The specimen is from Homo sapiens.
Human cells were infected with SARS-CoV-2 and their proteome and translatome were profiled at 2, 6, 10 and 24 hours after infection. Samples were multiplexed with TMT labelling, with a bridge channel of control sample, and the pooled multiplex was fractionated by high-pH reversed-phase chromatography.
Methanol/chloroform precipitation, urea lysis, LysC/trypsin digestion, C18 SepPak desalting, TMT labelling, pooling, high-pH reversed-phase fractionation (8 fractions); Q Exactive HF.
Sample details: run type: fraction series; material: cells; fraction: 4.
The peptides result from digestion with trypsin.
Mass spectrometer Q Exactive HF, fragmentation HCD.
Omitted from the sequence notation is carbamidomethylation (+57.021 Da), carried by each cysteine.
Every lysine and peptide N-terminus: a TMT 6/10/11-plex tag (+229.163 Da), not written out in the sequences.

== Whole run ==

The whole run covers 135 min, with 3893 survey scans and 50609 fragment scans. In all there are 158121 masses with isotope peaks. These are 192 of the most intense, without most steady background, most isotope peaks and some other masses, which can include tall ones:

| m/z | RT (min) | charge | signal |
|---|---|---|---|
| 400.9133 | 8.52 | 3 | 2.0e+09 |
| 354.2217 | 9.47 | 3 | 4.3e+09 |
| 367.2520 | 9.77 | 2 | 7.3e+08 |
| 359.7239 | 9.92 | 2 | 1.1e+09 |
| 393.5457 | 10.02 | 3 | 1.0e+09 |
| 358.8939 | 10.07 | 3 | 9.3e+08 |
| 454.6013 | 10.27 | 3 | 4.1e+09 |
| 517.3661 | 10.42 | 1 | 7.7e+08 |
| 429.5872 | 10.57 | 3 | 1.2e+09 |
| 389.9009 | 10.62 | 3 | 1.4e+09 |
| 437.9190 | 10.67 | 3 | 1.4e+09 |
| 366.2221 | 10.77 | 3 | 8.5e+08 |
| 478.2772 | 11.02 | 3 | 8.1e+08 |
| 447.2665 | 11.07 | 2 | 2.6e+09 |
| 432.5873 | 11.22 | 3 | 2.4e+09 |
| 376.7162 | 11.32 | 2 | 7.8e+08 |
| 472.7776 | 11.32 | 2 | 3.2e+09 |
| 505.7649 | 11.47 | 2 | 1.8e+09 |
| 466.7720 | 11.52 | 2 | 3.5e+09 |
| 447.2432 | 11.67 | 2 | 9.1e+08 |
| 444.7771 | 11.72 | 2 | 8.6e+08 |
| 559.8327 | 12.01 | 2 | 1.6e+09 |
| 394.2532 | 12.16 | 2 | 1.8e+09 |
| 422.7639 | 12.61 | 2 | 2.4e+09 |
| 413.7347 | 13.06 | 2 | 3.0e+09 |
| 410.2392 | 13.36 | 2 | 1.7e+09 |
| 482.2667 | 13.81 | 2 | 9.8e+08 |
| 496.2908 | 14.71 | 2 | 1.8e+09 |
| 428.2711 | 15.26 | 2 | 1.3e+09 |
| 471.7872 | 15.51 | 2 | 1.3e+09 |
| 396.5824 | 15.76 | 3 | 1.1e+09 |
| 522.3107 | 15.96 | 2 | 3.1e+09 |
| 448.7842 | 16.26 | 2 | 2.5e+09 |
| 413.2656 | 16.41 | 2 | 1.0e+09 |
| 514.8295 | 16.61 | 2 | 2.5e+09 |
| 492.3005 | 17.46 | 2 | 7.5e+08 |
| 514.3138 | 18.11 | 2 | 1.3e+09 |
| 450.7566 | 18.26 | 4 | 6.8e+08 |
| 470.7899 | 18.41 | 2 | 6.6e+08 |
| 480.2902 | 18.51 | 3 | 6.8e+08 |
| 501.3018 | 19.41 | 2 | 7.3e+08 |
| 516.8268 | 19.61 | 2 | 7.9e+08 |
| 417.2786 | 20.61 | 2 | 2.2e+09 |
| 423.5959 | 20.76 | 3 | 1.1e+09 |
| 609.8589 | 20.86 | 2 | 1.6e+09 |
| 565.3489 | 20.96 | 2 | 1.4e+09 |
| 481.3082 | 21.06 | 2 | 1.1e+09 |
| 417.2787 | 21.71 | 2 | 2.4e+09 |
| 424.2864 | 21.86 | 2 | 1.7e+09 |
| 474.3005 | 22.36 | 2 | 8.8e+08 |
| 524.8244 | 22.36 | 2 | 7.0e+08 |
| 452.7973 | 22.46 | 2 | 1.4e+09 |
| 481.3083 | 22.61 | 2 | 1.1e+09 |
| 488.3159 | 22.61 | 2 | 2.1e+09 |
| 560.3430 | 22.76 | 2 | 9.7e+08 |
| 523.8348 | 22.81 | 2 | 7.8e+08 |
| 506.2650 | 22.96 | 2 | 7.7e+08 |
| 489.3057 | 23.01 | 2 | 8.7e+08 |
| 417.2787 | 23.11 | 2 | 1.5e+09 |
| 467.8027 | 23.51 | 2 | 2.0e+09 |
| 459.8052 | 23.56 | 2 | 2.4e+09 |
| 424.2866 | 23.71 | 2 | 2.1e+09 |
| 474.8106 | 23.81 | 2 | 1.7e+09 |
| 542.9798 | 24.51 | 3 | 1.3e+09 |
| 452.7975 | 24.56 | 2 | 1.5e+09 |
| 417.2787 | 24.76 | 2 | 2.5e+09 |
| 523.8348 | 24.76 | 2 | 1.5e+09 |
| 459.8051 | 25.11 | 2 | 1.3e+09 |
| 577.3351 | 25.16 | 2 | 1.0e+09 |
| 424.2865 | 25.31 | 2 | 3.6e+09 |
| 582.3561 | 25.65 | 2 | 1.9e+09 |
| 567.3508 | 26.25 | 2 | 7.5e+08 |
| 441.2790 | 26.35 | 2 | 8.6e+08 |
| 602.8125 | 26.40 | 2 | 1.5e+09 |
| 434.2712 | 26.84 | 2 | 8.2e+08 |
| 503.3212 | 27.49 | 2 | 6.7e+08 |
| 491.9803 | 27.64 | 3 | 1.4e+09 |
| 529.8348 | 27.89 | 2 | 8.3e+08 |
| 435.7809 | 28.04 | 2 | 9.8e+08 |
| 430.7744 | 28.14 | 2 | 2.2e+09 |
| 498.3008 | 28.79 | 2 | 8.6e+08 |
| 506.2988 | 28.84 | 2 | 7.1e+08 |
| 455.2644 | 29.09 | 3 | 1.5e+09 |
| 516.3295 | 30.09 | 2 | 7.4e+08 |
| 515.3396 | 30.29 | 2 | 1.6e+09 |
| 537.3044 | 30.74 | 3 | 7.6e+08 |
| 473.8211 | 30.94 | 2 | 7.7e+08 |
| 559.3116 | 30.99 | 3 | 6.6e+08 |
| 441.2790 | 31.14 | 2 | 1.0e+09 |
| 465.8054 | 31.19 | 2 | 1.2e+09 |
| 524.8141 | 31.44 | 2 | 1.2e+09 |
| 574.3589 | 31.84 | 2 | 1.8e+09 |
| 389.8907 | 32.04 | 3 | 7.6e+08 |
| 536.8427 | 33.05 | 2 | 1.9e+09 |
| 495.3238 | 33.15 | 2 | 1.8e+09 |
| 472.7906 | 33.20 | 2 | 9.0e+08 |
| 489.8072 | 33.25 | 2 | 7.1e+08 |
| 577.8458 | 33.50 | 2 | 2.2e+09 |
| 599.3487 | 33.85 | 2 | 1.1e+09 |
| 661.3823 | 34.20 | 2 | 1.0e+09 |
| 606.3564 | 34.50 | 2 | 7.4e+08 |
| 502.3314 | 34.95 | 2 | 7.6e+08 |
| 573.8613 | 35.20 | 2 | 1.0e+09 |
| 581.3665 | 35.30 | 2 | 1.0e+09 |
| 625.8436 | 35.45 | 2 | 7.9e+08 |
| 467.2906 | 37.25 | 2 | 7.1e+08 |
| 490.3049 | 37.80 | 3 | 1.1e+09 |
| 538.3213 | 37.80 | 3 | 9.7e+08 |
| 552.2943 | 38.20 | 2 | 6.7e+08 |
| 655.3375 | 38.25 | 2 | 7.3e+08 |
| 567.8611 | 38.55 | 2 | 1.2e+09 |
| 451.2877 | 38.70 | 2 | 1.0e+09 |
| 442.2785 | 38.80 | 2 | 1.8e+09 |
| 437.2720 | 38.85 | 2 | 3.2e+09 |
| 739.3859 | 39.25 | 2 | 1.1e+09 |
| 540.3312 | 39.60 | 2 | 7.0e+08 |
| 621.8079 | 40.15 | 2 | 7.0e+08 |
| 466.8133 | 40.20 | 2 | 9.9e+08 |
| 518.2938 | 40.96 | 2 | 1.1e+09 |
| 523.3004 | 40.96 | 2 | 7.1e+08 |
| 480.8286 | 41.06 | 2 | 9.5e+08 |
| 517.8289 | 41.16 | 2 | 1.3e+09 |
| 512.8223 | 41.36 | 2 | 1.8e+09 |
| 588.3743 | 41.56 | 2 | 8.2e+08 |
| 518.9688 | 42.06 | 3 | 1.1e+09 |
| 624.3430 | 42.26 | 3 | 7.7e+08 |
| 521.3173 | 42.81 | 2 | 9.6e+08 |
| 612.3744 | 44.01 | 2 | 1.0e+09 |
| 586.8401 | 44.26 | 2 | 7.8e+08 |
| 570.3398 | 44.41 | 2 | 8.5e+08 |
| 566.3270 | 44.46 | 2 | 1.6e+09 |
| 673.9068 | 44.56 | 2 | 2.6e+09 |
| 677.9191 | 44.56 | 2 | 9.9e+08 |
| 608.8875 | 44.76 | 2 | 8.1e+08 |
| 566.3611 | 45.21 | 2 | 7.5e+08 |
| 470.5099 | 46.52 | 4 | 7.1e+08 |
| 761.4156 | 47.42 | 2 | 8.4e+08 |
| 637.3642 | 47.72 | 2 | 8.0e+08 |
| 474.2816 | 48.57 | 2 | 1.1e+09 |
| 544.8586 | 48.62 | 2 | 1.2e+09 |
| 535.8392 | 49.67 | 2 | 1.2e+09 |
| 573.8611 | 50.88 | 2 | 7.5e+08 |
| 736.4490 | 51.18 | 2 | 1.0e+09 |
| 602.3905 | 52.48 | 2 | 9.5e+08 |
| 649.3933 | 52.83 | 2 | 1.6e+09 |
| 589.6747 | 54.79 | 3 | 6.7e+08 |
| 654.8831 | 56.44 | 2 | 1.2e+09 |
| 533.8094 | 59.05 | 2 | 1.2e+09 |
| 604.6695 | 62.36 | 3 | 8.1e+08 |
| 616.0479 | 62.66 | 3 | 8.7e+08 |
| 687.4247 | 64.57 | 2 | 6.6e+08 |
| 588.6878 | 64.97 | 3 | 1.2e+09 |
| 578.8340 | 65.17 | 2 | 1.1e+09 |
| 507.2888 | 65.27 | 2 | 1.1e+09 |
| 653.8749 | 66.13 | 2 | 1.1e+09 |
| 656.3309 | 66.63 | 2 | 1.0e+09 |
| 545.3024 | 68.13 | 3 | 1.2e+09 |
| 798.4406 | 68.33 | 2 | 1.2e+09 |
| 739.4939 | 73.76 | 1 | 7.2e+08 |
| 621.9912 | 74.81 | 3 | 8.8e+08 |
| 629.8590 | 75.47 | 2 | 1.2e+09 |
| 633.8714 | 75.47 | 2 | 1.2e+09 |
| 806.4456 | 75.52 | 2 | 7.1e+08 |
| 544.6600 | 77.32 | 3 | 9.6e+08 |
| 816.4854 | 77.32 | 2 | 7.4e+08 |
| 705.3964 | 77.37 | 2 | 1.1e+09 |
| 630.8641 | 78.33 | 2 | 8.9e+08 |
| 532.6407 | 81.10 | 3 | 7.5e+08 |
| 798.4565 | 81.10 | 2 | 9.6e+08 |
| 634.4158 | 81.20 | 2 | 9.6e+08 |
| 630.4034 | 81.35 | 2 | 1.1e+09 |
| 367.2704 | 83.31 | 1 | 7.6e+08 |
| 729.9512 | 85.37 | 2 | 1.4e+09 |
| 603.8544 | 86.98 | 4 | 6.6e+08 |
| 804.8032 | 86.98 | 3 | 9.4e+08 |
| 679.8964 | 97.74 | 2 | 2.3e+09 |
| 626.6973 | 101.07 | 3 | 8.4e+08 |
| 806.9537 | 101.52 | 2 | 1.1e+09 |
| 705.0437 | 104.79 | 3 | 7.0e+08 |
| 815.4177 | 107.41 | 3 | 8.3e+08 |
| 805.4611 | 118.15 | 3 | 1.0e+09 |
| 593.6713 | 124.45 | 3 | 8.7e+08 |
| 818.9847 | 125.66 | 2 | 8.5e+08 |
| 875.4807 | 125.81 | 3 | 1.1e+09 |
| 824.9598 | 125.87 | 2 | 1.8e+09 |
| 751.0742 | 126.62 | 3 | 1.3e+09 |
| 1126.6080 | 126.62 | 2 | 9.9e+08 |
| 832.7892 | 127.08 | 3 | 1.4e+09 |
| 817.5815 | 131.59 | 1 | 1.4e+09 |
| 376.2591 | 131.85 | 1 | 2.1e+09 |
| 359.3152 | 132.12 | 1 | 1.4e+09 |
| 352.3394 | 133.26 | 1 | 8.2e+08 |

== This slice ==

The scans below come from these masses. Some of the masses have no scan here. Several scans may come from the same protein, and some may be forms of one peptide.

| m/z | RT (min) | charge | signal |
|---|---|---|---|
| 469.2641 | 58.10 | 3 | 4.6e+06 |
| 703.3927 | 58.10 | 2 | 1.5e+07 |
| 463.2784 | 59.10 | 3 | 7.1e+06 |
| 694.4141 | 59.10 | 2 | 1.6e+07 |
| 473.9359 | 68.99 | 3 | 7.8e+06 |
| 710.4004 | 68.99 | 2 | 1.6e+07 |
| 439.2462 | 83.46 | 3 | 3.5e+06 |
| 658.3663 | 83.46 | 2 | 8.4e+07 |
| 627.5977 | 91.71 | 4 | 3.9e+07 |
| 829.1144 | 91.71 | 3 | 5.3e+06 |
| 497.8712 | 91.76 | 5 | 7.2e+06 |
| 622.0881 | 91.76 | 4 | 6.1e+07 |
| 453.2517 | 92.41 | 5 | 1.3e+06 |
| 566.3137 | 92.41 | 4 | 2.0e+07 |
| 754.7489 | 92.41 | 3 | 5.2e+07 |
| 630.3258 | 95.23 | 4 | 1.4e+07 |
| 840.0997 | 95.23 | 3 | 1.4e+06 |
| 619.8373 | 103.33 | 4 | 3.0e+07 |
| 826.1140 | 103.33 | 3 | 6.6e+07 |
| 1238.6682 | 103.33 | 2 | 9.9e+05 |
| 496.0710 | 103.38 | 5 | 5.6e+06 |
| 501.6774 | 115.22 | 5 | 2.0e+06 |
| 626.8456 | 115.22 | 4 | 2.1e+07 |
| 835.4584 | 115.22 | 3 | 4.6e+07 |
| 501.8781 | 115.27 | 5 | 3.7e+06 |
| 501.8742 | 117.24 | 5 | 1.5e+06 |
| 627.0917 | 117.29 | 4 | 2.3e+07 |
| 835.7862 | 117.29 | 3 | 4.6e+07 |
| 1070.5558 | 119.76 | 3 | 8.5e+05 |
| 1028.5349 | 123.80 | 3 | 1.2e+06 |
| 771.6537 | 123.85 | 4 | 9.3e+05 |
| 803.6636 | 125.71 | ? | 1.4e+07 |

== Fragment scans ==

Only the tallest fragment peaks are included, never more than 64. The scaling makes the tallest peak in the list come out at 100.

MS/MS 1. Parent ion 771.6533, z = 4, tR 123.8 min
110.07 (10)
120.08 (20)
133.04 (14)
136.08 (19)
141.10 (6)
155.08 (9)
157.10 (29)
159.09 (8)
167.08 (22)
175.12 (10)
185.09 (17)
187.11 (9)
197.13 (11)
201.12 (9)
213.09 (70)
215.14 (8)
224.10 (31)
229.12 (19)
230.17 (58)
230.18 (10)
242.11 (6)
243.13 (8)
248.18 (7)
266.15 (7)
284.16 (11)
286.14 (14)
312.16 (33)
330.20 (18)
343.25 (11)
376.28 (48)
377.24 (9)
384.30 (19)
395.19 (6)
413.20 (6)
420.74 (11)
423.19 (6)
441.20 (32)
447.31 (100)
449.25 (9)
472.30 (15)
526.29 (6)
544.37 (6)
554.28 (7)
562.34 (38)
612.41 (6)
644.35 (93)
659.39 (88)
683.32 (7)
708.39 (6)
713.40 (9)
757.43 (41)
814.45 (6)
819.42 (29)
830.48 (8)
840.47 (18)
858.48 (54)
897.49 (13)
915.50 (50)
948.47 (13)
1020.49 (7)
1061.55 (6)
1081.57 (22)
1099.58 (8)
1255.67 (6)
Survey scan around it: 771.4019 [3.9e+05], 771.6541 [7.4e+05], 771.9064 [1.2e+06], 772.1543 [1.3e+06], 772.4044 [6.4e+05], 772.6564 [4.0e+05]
Labelled peaks: 376.28 -> y1 +K; 447.31 -> y2 +A; 562.34 -> y3 +D; 659.39 -> y4 +P; 330.20 -> y4 2+; 819.42 -> y5 +C; 948.47 -> y6 +E; 1061.55 -> y7 +L; 343.25 -> b1 +L; 472.30 -> b2 +E; 644.35 -> b4 +GD; 757.43 -> b5 +L; 858.48 -> b6 +T; 915.50 -> b7 +G; 1099.58 -> b9 +PS; 1255.67 -> b11 +VG; 840.47 -> b6-H2O; 897.49 -> b7-H2O; 1081.57 -> b9-H2O; 830.48 -> a6; 155.08 -> int GP; 157.10 -> int VG; 167.08 -> int PS-H2O; 185.09 -> int PS; 187.11 -> int SV; 197.13 -> int VP; 201.12 -> int DL-CO; 213.09 -> int PD; 215.14 -> int LT; 224.10 -> int GPS-H2O; 229.12 -> int DL; 242.11 -> int GPS; 243.13 -> int EL; 266.15 -> int PSV-H2O; 284.16 -> int PSV; 286.14 -> int GDL; 312.16 -> int VPD; 441.20 -> int EVPD; 554.28 -> int PDVEL; 683.32 -> int PDVELE; 133.04 -> C(cam) immonium; 230.17 -> whole tag
Sequence: LEGDLTGPSVGVEVPDVELECPDAK - 99%

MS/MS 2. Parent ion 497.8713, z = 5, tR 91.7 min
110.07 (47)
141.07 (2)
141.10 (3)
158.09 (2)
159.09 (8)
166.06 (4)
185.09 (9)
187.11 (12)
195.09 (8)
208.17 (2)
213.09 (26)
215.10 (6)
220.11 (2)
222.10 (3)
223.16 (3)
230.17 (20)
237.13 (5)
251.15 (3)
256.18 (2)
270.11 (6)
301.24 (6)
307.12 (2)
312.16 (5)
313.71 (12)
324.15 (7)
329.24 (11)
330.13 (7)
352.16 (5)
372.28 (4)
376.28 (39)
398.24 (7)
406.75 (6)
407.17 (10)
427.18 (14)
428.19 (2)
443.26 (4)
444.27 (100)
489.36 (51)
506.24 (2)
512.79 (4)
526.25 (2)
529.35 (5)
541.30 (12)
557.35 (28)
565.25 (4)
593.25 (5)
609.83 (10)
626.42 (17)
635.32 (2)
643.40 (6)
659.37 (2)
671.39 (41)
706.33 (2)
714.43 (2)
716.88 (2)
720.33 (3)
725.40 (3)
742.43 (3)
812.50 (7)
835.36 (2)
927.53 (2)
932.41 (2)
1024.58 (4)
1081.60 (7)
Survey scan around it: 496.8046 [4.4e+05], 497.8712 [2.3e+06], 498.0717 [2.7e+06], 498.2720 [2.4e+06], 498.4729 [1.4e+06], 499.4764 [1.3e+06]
Labelled peaks: 376.28 -> y1 +K; 489.36 -> y2 +L; 626.42 -> y3 +H; 313.71 -> y3 2+; 812.50 -> y4 +W; 406.75 -> y4 2+; 927.53 -> y5 +D; 1024.58 -> y6 +P; 512.79 -> y6 2+; 1081.60 -> y7 +G; 541.30 -> y7 2+; 609.83 -> y8 2+ +H; 659.37 -> y9 2+ +V; 716.88 -> y10 2+ +D; 329.24 -> b1 +V; 444.27 -> b2 +D; 557.35 -> b3 +I; 671.39 -> b4 +N; 742.43 -> b5 +A; 398.24 -> y4-NH3 2+; 725.40 -> b5-NH3; 301.24 -> a1; 529.35 -> a3; 643.40 -> a4; 714.43 -> a5; 185.09 -> int PD-CO; 187.11 -> int DV-CO; 195.09 -> int HG; 213.09 -> int PD; 215.10 -> int DV; 223.16 -> int HL-CO; 237.13 -> int VH; 251.15 -> int HL; 270.11 -> int GPD; 312.16 -> int PDV; 324.15 -> int WH; 330.13 -> int DVD; 352.16 -> int DVH; 407.17 -> int HGPD; 427.18 -> int PDVD; 526.25 -> int PDVDV; 110.07 -> H immonium; 159.09 -> W immonium; 230.17 -> whole tag
Sequence: VDINAPDVDVHGPDWHLK - 99%

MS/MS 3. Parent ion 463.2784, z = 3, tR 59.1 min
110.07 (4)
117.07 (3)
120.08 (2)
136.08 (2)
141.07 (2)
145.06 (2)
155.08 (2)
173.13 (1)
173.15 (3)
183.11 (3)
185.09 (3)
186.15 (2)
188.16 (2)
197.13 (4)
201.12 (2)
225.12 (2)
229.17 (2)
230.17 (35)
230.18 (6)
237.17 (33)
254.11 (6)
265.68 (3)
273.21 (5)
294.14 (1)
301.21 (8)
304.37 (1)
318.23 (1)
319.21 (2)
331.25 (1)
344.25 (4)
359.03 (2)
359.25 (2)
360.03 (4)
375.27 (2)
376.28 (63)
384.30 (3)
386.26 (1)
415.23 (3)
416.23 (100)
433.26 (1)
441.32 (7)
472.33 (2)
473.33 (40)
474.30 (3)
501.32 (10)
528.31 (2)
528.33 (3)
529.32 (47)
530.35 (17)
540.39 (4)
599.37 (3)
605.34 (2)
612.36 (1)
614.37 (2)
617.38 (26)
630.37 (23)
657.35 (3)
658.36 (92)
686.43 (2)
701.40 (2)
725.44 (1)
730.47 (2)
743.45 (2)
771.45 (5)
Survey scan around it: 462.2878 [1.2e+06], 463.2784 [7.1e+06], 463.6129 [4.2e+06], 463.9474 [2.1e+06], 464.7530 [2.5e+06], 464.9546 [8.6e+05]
Labelled peaks: 376.28 -> y1 +K; 473.33 -> y2 +P; 237.17 -> y2 2+; 530.35 -> y3 +G; 265.68 -> y3 2+; 617.38 -> y4 +S; 730.47 -> y5 +I; 301.21 -> b1 +A; 416.23 -> b2 +D; 529.32 -> b3 +I; 658.36 -> b4 +E; 771.45 -> b5 +I; 359.25 -> y1-NH3; 599.37 -> y4-H2O; 273.21 -> a1; 501.32 -> a3; 630.37 -> a4; 743.45 -> a5; 117.07 -> int SG-CO; 145.06 -> int SG; 155.08 -> int GP; 173.13 -> int IS-CO; 183.11 -> int IS-H2O; 201.12 -> int IS; 230.17 -> whole tag
Sequence: ADIEISGPK - 99%

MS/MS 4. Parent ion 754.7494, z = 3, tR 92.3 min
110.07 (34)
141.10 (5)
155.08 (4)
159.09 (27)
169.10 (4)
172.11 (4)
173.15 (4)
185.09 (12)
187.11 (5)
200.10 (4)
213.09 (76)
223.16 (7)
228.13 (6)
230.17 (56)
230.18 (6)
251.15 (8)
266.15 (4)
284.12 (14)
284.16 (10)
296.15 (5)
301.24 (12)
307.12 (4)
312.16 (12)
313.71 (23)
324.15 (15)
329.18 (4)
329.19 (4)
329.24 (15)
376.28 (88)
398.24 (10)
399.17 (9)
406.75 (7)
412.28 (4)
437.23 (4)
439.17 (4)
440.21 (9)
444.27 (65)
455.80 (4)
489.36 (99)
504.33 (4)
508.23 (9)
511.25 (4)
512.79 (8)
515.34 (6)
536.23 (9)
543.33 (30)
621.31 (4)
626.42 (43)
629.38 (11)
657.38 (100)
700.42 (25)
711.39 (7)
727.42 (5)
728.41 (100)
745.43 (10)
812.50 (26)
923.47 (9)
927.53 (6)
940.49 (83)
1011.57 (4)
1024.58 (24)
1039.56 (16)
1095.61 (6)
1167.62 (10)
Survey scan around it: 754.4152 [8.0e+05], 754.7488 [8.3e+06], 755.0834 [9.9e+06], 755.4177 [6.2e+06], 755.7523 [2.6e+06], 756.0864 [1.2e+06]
Labelled peaks: 376.28 -> y1 +K; 489.36 -> y2 +L; 626.42 -> y3 +H; 313.71 -> y3 2+; 812.50 -> y4 +W; 406.75 -> y4 2+; 927.53 -> y5 +D; 1024.58 -> y6 +P; 512.79 -> y6 2+; 1095.61 -> y7 +A; 329.24 -> b1 +V; 444.27 -> b2 +D; 543.33 -> b3 +V; 657.38 -> b4 +N; 728.41 -> b5 +A; 940.49 -> b7 +PD; 1039.56 -> b8 +V; 1167.62 -> b9 +Q; 398.24 -> y4-NH3 2+; 711.39 -> b5-NH3; 923.47 -> b7-NH3; 301.24 -> a1; 515.34 -> a3; 629.38 -> a4; 700.42 -> a5; 1011.57 -> a8; 141.10 -> int AP-CO; 169.10 -> int AP; 172.11 -> int QA-CO; 185.09 -> int PD-CO; 200.10 -> int QA; 213.09 -> int PD; 223.16 -> int HL-CO; 228.13 -> int VQ; 251.15 -> int HL; 284.12 -> int APD; 296.15 -> int WH-CO; 312.16 -> int PDV; 324.15 -> int WH; 399.17 -> int PDW; 437.23 -> int WHL; 439.17 -> int DWH; 440.21 -> int PDVQ; 511.25 -> int PDVQA; 536.23 -> int PDWH; 110.07 -> H immonium; 159.09 -> W immonium; 230.17 -> whole tag
Sequence: VDVNAPDVQAPDWHLK - 99%

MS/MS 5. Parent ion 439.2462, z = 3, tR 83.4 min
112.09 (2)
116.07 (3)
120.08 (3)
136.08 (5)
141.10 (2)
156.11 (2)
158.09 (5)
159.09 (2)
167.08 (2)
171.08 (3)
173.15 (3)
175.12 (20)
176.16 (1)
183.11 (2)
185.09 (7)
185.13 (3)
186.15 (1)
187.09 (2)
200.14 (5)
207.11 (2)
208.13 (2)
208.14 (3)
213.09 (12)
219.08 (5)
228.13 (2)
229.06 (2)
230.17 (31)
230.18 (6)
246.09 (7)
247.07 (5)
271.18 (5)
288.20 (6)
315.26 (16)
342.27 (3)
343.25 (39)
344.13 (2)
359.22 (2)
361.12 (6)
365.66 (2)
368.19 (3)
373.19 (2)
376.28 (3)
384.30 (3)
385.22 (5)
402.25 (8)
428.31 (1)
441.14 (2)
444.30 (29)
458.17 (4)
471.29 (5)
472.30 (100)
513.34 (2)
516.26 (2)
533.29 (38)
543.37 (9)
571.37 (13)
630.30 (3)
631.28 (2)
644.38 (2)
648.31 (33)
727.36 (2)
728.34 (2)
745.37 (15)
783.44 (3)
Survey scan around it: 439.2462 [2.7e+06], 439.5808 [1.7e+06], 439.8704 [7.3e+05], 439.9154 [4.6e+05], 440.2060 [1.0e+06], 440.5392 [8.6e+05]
Labelled peaks: 175.12 -> y1 +R; 288.20 -> y2 +I; 402.25 -> y3 +N; 533.29 -> y4 +M; 648.31 -> y5 +D; 745.37 -> y6 +P; 373.19 -> y6 2+; 343.25 -> b1 +L; 472.30 -> b2 +E; 571.37 -> b3 +V; 783.44 -> b5 +PD; 158.09 -> y1-NH3; 271.18 -> y2-NH3; 385.22 -> y3-NH3; 516.26 -> y4-NH3; 630.30 -> y5-H2O; 631.28 -> y5-NH3; 727.36 -> y6-H2O; 728.34 -> y6-NH3; 315.26 -> a1; 444.30 -> a2; 543.37 -> a3; 185.09 -> int PD-CO; 200.14 -> int NI-CO; 213.09 -> int PD; 219.08 -> int DM-CO; 228.13 -> int NI; 246.09 -> int MN; 247.07 -> int DM; 344.13 -> int PDM; 361.12 -> int DMN; 458.17 -> int PDMN; 112.09 -> R-NH3 immonium; 230.17 -> whole tag
Sequence: LEVPDMNIR - 99%

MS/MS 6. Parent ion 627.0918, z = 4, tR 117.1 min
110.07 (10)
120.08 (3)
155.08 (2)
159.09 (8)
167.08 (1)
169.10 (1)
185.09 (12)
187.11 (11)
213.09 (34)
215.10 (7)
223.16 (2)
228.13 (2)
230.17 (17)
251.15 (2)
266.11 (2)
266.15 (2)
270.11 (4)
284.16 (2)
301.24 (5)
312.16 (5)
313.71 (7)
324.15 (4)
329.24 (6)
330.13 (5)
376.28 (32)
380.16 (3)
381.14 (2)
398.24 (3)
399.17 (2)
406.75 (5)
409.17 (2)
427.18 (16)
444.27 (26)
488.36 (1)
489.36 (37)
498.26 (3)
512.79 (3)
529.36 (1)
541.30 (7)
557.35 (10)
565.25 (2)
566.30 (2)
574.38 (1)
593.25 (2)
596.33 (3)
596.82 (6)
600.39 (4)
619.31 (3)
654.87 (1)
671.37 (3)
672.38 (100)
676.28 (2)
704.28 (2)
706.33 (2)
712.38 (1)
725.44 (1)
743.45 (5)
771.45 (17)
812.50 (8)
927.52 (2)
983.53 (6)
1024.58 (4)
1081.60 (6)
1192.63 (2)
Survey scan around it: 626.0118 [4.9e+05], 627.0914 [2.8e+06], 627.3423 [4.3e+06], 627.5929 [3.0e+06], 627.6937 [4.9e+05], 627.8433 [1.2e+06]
Labelled peaks: 376.28 -> y1 +K; 489.36 -> y2 +L; 313.71 -> y3 2+ +H; 812.50 -> y4 +W; 406.75 -> y4 2+; 927.52 -> y5 +D; 1024.58 -> y6 +P; 512.79 -> y6 2+; 1081.60 -> y7 +G; 541.30 -> y7 2+; 654.87 -> y9 2+ +VQ; 712.38 -> y10 2+ +D; 329.24 -> b1 +V; 444.27 -> b2 +D; 557.35 -> b3 +I; 672.38 -> b4 +D; 771.45 -> b5 +V; 983.53 -> b7 +PD; 398.24 -> y4-NH3 2+; 1192.63 -> y8-NH3; 596.33 -> y8-H2O 2+; 596.82 -> y8-NH3 2+; 301.24 -> a1; 529.36 -> a3; 743.45 -> a5; 155.08 -> int GP; 185.09 -> int PD-CO; 187.11 -> int DV-CO; 213.09 -> int PD; 215.10 -> int DV; 223.16 -> int HL-CO; 228.13 -> int VQ; 251.15 -> int HL; 270.11 -> int GPD; 312.16 -> int DVP; 324.15 -> int WH; 330.13 -> int DVD; 399.17 -> int PDW; 427.18 -> int DVPD; 110.07 -> H immonium; 159.09 -> W immonium; 230.17 -> whole tag
Sequence: VDIDVPDVDVQGPDWHLK - 99%

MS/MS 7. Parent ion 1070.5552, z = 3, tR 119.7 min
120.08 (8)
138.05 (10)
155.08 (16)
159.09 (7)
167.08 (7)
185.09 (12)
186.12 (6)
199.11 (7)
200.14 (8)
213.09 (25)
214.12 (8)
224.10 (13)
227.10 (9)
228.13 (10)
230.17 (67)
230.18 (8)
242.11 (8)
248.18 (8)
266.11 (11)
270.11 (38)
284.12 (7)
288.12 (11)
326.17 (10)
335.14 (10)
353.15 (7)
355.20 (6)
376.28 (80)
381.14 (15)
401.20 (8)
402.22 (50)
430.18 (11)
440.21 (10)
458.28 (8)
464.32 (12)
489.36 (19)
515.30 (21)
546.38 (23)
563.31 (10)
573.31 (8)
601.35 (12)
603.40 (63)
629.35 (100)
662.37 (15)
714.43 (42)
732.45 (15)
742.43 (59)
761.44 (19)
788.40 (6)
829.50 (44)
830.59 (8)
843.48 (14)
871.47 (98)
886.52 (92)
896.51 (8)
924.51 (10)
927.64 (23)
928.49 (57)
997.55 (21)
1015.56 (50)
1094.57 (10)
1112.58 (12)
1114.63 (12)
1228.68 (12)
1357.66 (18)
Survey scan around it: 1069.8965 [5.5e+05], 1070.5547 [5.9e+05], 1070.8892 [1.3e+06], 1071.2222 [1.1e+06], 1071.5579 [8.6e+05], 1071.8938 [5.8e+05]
Labelled peaks: 376.28 -> y1 +K; 489.36 -> y2 +L; 546.38 -> y3 +G; 603.40 -> y4 +G; 732.45 -> y5 +E; 829.50 -> y6 +P; 886.52 -> y7 +G; 1015.56 -> y8 +E; 1114.63 -> y9 +V; 1228.68 -> y10 +N; 402.22 -> b2 +GD; 515.30 -> b3 +I; 629.35 -> b4 +N; 742.43 -> b5 +I; 871.47 -> b6 +E; 928.49 -> b7 +G; 1112.58 -> b9 +PS; 1357.66 -> b11 +MN; 714.43 -> y5-H2O; 997.55 -> y8-H2O; 662.37 -> y11-H2O 2+; 1094.57 -> b9-H2O; 601.35 -> a4; 843.48 -> a6; 155.08 -> int GP; 167.08 -> int PS-H2O; 185.09 -> int PS; 186.12 -> int NV-CO; 199.11 -> int PE-CO; 200.14 -> int IN-CO; 213.09 -> int PD; 214.12 -> int NV; 224.10 -> int GPS-H2O; 227.10 -> int PE; 228.13 -> int IN; 242.11 -> int GPS; 266.11 -> int EGP-H2O; 270.11 -> int GPD; 284.12 -> int EGP; 326.17 -> int PDL; 430.18 -> int PSMN; 440.21 -> int PDLN; 230.17 -> whole tag
Sequence: GDINIEGPSMNIEGPDLNVEGPEGGLK - 99%

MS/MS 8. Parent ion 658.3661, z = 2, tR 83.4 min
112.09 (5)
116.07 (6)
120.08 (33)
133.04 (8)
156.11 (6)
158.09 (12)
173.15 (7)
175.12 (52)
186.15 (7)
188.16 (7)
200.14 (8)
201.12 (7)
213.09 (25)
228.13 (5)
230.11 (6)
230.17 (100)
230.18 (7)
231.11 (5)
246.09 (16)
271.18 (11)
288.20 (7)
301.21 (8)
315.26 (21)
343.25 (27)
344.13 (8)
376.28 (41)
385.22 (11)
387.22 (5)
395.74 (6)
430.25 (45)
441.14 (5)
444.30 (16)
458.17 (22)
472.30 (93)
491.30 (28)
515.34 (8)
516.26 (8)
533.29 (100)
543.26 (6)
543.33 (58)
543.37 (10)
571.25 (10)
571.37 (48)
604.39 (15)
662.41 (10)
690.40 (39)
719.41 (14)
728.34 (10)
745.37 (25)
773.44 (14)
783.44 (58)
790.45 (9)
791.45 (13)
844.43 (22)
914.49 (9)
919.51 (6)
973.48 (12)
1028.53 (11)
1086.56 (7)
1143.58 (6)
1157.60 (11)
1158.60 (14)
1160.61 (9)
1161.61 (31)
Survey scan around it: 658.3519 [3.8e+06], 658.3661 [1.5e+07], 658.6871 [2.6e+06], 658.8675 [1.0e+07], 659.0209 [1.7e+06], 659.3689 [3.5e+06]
Same neutral mass as scan 5, in a different charge state and at about the same time. Recurring here: scan 5's b1, b2, b3, b5, y1, y2, y4 and y6.
Labelled peaks: 175.12 -> y1 +R; 288.20 -> y2 +I; 533.29 -> y4 +MN; 745.37 -> y6 +PD; 844.43 -> y7 +V; 973.48 -> y8 +E; 343.25 -> b1 +L; 472.30 -> b2 +E; 571.37 -> b3 +V; 783.44 -> b5 +PD; 914.49 -> b6 +M; 1028.53 -> b7 +N; 158.09 -> y1-NH3; 271.18 -> y2-NH3; 385.22 -> y3-NH3; 516.26 -> y4-NH3; 728.34 -> y6-NH3; 315.26 -> a1; 444.30 -> a2; 543.37 -> a3; 200.14 -> int NI-CO; 213.09 -> int PD; 228.13 -> int NI; 246.09 -> int MN; 344.13 -> int PDM; 458.17 -> int PDMN; 571.25 -> int PDMNI; 112.09 -> R-NH3 immonium; 230.17 -> whole tag
Sequence: LEVPDMNIR - 99%

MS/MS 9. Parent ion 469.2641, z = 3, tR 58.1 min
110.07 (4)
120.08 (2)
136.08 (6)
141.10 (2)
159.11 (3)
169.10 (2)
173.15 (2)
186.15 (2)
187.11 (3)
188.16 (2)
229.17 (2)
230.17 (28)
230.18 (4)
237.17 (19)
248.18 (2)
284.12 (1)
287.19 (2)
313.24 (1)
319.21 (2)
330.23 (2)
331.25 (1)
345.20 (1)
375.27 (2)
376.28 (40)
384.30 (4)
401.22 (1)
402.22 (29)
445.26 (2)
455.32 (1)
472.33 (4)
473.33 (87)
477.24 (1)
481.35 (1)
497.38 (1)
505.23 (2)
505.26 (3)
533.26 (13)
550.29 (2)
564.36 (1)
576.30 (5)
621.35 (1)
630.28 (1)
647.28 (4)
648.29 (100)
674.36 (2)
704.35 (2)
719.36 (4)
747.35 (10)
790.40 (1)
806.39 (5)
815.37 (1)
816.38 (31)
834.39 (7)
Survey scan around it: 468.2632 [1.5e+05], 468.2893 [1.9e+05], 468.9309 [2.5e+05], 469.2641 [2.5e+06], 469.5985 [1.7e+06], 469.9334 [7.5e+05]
Labelled peaks: 376.28 -> y1 +K; 473.33 -> y2 +P; 237.17 -> y2 2+; 287.19 -> b1 +G; 402.22 -> b2 +D; 533.26 -> b3 +M; 648.29 -> b4 +D; 747.35 -> b5 +V; 834.39 -> b6 +S; 455.32 -> y2-H2O; 630.28 -> b4-H2O; 816.38 -> b6-H2O; 505.26 -> a3; 719.36 -> a5; 806.39 -> a6; 159.11 -> int VS-CO; 169.10 -> int VS-H2O; 187.11 -> int VS; 230.17 -> whole tag
Sequence: GDMDVSVPK - 99%

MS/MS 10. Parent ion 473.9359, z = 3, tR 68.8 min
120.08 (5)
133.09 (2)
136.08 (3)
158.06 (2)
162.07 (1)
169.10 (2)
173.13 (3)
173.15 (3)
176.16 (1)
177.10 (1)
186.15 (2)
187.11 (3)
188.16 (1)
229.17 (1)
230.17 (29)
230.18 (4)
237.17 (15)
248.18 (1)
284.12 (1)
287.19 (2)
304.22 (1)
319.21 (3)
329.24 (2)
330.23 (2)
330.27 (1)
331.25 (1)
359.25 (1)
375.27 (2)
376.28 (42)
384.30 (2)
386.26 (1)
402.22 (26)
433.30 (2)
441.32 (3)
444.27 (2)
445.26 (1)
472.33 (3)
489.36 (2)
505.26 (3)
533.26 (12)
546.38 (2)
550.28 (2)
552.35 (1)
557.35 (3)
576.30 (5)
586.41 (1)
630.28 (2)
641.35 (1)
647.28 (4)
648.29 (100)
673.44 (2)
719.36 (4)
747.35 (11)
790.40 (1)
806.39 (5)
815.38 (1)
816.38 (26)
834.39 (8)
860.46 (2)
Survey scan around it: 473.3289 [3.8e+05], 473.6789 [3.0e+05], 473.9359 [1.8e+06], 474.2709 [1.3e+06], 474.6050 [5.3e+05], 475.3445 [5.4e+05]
Labelled peaks: 376.28 -> y1 +K; 237.17 -> y2 2+ +P; 586.41 -> y3 +L; 673.44 -> y4 +S; 444.27 -> y6 2+ +DV; 287.19 -> b1 +G; 402.22 -> b2 +D; 533.26 -> b3 +M; 648.29 -> b4 +D; 747.35 -> b5 +V; 834.39 -> b6 +S; 359.25 -> y1-NH3; 630.28 -> b4-H2O; 816.38 -> b6-H2O; 505.26 -> a3; 719.36 -> a5; 806.39 -> a6; 169.10 -> int VS-H2O; 187.11 -> int VS; 230.17 -> whole tag
Sequence: GDMDVSLPK - 99%

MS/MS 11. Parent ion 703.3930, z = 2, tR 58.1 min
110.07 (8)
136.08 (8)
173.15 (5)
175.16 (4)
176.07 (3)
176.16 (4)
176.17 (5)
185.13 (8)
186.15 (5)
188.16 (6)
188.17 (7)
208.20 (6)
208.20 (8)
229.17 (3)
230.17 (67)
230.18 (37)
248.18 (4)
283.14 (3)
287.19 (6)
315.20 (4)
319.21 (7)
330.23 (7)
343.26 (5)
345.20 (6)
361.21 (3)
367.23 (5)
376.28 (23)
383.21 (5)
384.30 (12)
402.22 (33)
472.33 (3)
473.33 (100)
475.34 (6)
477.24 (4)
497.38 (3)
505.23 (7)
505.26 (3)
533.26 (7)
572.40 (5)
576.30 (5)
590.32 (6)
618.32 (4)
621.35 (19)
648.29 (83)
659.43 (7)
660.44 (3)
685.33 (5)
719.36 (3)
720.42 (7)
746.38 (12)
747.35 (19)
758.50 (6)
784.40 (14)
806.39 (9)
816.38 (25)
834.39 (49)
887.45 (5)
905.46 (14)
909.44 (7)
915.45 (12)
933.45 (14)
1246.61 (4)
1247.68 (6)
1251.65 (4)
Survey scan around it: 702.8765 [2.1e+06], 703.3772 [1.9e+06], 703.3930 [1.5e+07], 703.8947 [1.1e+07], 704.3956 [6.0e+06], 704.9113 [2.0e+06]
Same neutral mass as scan 9, at another charge and at about the same time. The peaks in common include scan 9's b1, b2, b3, b4, b5, b6, y1 and y2.
Labelled peaks: 376.28 -> y1 +K; 473.33 -> y2 +P; 572.40 -> y3 +V; 659.43 -> y4 +S; 758.50 -> y5 +V; 287.19 -> b1 +G; 402.22 -> b2 +D; 533.26 -> b3 +M; 648.29 -> b4 +D; 747.35 -> b5 +V; 834.39 -> b6 +S; 933.45 -> b7 +V; 816.38 -> b6-H2O; 915.45 -> b7-H2O; 505.26 -> a3; 719.36 -> a5; 806.39 -> a6; 905.46 -> a7; 230.17 -> whole tag
Sequence: GDMDVSVPK - 99%

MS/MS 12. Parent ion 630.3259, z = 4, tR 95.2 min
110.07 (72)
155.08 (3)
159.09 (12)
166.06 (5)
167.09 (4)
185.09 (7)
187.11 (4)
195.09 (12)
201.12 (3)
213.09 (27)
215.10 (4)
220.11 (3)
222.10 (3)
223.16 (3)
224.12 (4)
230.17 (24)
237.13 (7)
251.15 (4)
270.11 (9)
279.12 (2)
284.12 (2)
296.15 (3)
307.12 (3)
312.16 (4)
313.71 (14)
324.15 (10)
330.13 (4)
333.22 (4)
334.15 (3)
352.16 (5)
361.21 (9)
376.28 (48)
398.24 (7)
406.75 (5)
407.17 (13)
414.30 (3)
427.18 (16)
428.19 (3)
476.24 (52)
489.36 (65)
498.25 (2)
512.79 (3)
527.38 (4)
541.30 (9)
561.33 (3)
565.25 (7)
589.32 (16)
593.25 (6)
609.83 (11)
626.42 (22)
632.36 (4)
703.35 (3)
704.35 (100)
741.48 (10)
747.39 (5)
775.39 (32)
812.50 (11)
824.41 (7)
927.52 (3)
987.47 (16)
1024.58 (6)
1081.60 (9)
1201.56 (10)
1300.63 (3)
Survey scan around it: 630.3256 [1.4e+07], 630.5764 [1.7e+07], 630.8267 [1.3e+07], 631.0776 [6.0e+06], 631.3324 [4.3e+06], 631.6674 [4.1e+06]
Labelled peaks: 376.28 -> y1 +K; 489.36 -> y2 +L; 626.42 -> y3 +H; 313.71 -> y3 2+; 812.50 -> y4 +W; 406.75 -> y4 2+; 927.52 -> y5 +D; 1024.58 -> y6 +P; 512.79 -> y6 2+; 1081.60 -> y7 +G; 541.30 -> y7 2+; 609.83 -> y8 2+ +H; 361.21 -> b1 +M; 476.24 -> b2 +D; 589.32 -> b3 +I; 704.35 -> b4 +D; 775.39 -> b5 +A; 987.47 -> b7 +PD; 1201.56 -> b9 +VD; 1300.63 -> b10 +V; 398.24 -> y4-NH3 2+; 333.22 -> a1; 561.33 -> a3; 747.39 -> a5; 155.08 -> int GP; 167.09 -> int HG-CO; 185.09 -> int PD-CO; 187.11 -> int DV-CO; 195.09 -> int HG; 213.09 -> int PD; 215.10 -> int DV; 223.16 -> int HL-CO; 237.13 -> int VH; 251.15 -> int HL; 270.11 -> int GPD; 284.12 -> int DAP; 296.15 -> int WH-CO; 312.16 -> int PDV; 324.15 -> int WH; 330.13 -> int DVD; 352.16 -> int DVH; 407.17 -> int HGPD; 427.18 -> int PDVD; 110.07 -> H immonium; 159.09 -> W immonium; 230.17 -> whole tag
Sequence: MDIDAPDVDVHGPDWHLK - 99%

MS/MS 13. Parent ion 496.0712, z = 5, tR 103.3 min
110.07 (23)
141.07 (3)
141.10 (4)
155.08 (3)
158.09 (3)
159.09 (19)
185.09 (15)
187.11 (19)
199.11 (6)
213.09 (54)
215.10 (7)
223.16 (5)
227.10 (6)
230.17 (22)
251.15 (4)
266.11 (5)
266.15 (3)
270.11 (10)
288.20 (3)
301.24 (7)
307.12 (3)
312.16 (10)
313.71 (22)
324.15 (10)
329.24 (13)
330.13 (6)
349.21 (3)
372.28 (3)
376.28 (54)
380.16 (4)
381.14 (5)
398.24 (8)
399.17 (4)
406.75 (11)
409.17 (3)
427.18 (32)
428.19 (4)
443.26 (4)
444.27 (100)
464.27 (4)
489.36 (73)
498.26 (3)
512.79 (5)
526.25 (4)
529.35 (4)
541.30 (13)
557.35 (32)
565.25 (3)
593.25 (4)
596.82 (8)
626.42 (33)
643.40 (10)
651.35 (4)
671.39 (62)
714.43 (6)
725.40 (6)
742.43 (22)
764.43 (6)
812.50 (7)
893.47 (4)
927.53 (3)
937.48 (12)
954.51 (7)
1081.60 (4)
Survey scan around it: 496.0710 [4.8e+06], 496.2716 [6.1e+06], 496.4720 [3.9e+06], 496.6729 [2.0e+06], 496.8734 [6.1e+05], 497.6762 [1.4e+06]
Labelled peaks: 376.28 -> y1 +K; 489.36 -> y2 +L; 626.42 -> y3 +H; 313.71 -> y3 2+; 812.50 -> y4 +W; 406.75 -> y4 2+; 927.53 -> y5 +D; 464.27 -> y5 2+; 512.79 -> y6 2+ +P; 1081.60 -> y7 +G; 541.30 -> y7 2+; 329.24 -> b1 +V; 444.27 -> b2 +D; 557.35 -> b3 +I; 671.39 -> b4 +N; 742.43 -> b5 +A; 954.51 -> b7 +PD; 398.24 -> y4-NH3 2+; 596.82 -> y8-NH3 2+; 725.40 -> b5-NH3; 937.48 -> b7-NH3; 301.24 -> a1; 529.35 -> a3; 643.40 -> a4; 714.43 -> a5; 155.08 -> int GP; 185.09 -> int PD-CO; 187.11 -> int DV-CO; 213.09 -> int PD; 215.10 -> int DV; 223.16 -> int HL-CO; 251.15 -> int HL; 270.11 -> int GPD; 312.16 -> int PDV; 324.15 -> int WH; 330.13 -> int DVD; 399.17 -> int PDW; 427.18 -> int PDVD; 526.25 -> int PDVDV; 110.07 -> H immonium; 159.09 -> W immonium; 230.17 -> whole tag
Sequence: VDINAPDVDVQGPDWHLK - 99%

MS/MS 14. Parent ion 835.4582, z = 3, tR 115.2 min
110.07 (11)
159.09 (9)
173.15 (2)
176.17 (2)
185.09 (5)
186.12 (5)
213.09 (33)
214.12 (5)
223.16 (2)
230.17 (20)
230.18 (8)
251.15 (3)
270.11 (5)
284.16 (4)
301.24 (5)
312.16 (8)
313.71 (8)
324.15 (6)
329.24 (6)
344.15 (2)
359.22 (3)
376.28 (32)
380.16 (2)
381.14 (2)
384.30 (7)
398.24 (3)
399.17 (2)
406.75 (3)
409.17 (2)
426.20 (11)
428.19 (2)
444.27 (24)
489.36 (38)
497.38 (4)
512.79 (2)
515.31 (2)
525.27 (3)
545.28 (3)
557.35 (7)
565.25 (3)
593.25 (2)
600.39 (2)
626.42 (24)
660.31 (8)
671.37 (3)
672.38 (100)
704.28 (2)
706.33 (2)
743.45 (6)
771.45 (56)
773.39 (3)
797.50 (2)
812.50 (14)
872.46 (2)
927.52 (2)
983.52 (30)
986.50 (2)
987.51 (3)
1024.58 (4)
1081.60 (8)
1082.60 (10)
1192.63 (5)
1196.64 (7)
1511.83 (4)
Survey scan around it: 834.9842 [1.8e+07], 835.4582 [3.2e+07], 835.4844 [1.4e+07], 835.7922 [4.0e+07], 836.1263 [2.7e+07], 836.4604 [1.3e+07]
Labelled peaks: 376.28 -> y1 +K; 489.36 -> y2 +L; 626.42 -> y3 +H; 313.71 -> y3 2+; 812.50 -> y4 +W; 406.75 -> y4 2+; 927.52 -> y5 +D; 1024.58 -> y6 +P; 512.79 -> y6 2+; 1081.60 -> y7 +G; 329.24 -> b1 +V; 444.27 -> b2 +D; 557.35 -> b3 +I; 672.38 -> b4 +D; 771.45 -> b5 +V; 983.52 -> b7 +PD; 1082.60 -> b8 +V; 1196.64 -> b9 +N; 398.24 -> y4-NH3 2+; 1192.63 -> y8-NH3; 301.24 -> a1; 743.45 -> a5; 185.09 -> int PD-CO; 186.12 -> int VN-CO; 213.09 -> int PD; 214.12 -> int VN; 223.16 -> int HL-CO; 251.15 -> int HL; 270.11 -> int GPD; 312.16 -> int DVP; 324.15 -> int WH; 344.15 -> int DID; 399.17 -> int PDW; 426.20 -> int PDVN; 525.27 -> int PDVNV; 110.07 -> H immonium; 159.09 -> W immonium; 230.17 -> whole tag
Sequence: VDIDVPDVNVQGPDWHLK - 99%

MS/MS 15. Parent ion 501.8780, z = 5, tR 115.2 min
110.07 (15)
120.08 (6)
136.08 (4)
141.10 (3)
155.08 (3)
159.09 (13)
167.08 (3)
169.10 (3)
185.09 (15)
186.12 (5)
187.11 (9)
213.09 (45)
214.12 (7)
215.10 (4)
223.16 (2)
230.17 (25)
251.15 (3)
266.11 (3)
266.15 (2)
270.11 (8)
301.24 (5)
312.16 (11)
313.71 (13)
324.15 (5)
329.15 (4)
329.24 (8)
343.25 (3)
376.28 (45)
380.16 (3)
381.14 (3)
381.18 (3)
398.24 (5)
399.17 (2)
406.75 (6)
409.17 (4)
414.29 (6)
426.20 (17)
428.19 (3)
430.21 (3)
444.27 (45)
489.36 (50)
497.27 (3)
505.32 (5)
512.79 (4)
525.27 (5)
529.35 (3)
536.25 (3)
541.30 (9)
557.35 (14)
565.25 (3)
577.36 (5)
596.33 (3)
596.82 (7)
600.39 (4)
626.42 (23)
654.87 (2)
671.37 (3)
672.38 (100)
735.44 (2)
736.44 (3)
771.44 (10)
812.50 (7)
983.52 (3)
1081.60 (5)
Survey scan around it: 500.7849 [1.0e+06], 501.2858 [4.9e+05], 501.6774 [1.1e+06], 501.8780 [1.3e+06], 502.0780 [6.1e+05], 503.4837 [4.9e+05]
Labelled peaks: 376.28 -> y1 +K; 489.36 -> y2 +L; 626.42 -> y3 +H; 313.71 -> y3 2+; 812.50 -> y4 +W; 406.75 -> y4 2+; 512.79 -> y6 2+ +PD; 1081.60 -> y7 +G; 541.30 -> y7 2+; 654.87 -> y9 2+ +VQ; 329.24 -> b1 +V; 444.27 -> b2 +D; 557.35 -> b3 +I; 672.38 -> b4 +D; 771.44 -> b5 +V; 983.52 -> b7 +PD; 398.24 -> y4-NH3 2+; 596.33 -> y8-H2O 2+; 596.82 -> y8-NH3 2+; 301.24 -> a1; 529.35 -> a3; 155.08 -> int GP; 185.09 -> int PD-CO; 186.12 -> int VN-CO; 187.11 -> int DV-CO; 213.09 -> int PD; 214.12 -> int VN; 215.10 -> int DV; 223.16 -> int HL-CO; 251.15 -> int HL; 270.11 -> int GPD; 312.16 -> int DVP; 324.15 -> int WH; 329.15 -> int DVN; 399.17 -> int PDW; 426.20 -> int PDVN; 525.27 -> int PDVNV; 110.07 -> H immonium; 159.09 -> W immonium; 230.17 -> whole tag
Sequence: VDIDVPDVNVQGPDWHLK selected as M+1 - 85%; alternatively VDIDVPDVDVQGPDWHLK - 10%

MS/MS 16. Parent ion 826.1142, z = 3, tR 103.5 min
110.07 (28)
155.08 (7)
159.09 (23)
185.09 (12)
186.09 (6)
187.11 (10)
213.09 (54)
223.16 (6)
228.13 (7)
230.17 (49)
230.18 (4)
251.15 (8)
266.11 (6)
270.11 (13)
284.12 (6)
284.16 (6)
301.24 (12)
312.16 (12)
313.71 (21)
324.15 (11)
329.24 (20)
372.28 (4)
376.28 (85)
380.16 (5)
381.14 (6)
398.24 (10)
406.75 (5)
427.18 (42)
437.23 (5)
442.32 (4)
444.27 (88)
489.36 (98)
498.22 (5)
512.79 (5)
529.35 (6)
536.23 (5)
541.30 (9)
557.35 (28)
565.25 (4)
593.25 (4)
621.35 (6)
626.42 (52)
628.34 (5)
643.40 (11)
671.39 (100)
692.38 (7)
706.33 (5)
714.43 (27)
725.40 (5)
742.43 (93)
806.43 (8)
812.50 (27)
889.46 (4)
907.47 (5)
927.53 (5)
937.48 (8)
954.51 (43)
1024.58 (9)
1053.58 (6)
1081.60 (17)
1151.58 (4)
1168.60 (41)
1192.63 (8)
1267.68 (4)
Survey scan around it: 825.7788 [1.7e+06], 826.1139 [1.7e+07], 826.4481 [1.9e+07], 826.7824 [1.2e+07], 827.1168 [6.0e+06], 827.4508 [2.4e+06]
The same neutral mass as scan 13, in a different charge state and at about the same time. Recurring here: scan 13's y3, y3 2+, y4, y4 2+, y5, y6 2+, y7 and y7 2+.
Labelled peaks: 376.28 -> y1 +K; 489.36 -> y2 +L; 626.42 -> y3 +H; 313.71 -> y3 2+; 812.50 -> y4 +W; 406.75 -> y4 2+; 927.53 -> y5 +D; 1024.58 -> y6 +P; 512.79 -> y6 2+; 1081.60 -> y7 +G; 541.30 -> y7 2+; 329.24 -> b1 +V; 444.27 -> b2 +D; 557.35 -> b3 +I; 671.39 -> b4 +N; 742.43 -> b5 +A; 954.51 -> b7 +PD; 1053.58 -> b8 +V; 1168.60 -> b9 +D; 1267.68 -> b10 +V; 398.24 -> y4-NH3 2+; 1192.63 -> y8-NH3; 725.40 -> b5-NH3; 937.48 -> b7-NH3; 1151.58 -> b9-NH3; 301.24 -> a1; 529.35 -> a3; 643.40 -> a4; 714.43 -> a5; 155.08 -> int GP; 185.09 -> int PD-CO; 186.09 -> int NA; 213.09 -> int PD; 223.16 -> int HL-CO; 228.13 -> int IN; 251.15 -> int HL; 270.11 -> int GPD; 284.12 -> int APD; 312.16 -> int PDV; 324.15 -> int WH; 427.18 -> int PDVD; 437.23 -> int WHL; 536.23 -> int PDWH; 110.07 -> H immonium; 159.09 -> W immonium; 230.17 -> whole tag
Sequence: VDINAPDVDVQGPDWHLK - 99%

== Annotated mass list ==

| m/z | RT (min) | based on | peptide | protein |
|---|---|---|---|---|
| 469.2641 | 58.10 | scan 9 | GDMDVSVPK | AHNAK |
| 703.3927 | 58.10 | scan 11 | GDMDVSVPK | AHNAK |
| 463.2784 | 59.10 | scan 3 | ADIEISGPK | AHNAK |
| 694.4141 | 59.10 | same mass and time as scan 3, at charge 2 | ADIEISGPK | AHNAK |
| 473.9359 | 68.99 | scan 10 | GDMDVSLPK | AHNAK |
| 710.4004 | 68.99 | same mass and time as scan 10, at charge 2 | GDMDVSLPK | AHNAK |
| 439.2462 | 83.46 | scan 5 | LEVPDMNIR | AHNAK |
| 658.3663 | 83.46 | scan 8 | LEVPDMNIR | AHNAK |
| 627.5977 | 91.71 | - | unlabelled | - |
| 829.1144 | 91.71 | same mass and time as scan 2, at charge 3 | VDINAPDVDVHGPDWHLK | AHNAK |
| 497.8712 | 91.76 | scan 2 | VDINAPDVDVHGPDWHLK | AHNAK |
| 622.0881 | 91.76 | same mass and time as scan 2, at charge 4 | VDINAPDVDVHGPDWHLK | AHNAK |
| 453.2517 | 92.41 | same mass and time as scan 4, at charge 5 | VDVNAPDVQAPDWHLK | AHNAK |
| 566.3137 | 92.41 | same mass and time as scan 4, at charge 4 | VDVNAPDVQAPDWHLK | AHNAK |
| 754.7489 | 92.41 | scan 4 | VDVNAPDVQAPDWHLK | AHNAK |
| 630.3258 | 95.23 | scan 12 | MDIDAPDVDVHGPDWHLK | AHNAK |
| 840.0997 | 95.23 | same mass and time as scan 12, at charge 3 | MDIDAPDVDVHGPDWHLK | AHNAK |
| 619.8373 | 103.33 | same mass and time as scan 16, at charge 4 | VDINAPDVDVQGPDWHLK | AHNAK |
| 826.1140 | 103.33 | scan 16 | VDINAPDVDVQGPDWHLK | AHNAK |
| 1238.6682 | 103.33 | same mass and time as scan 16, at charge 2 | VDINAPDVDVQGPDWHLK | AHNAK |
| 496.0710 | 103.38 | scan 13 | VDINAPDVDVQGPDWHLK | AHNAK |
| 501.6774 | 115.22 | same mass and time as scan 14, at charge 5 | VDIDVPDVNVQGPDWHLK | AHNAK |
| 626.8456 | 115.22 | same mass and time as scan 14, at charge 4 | VDIDVPDVNVQGPDWHLK | AHNAK |
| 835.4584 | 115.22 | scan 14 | VDIDVPDVNVQGPDWHLK | AHNAK |
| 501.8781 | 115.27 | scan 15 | VDIDVPDVNVQGPDWHLK selected as M+1 | AHNAK |
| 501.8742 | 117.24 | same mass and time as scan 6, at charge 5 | VDIDVPDVDVQGPDWHLK | AHNAK |
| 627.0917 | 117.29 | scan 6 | VDIDVPDVDVQGPDWHLK | AHNAK |
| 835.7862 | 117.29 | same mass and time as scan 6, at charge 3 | VDIDVPDVDVQGPDWHLK | AHNAK |
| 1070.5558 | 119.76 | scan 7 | GDINIEGPSMNIEGPDLNVEGPEGGLK | AHNAK |
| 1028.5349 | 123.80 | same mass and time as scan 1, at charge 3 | LEGDLTGPSVGVEVPDVELECPDAK | AHNAK |
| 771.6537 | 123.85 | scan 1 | LEGDLTGPSVGVEVPDVELECPDAK | AHNAK |
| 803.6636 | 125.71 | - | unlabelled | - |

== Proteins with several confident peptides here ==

- Scans 1, 2, 3, 4, 5, 6, 7, 8, 9, 10, 11, 12, 13, 14, 15 and 16: 12 peptides of Neuroblast differentiation-associated protein AHNAK (AHNAK, Q09666). These scans cover residues 1669-1677, 1880-1904, 2030-2047, 2482-2490, 2494-2509, 2876-2893, 3107-3115, 3132-3149, 3501-3527, 3584-3601, 4170-4187 and 4343-4351 of its 5890 residues.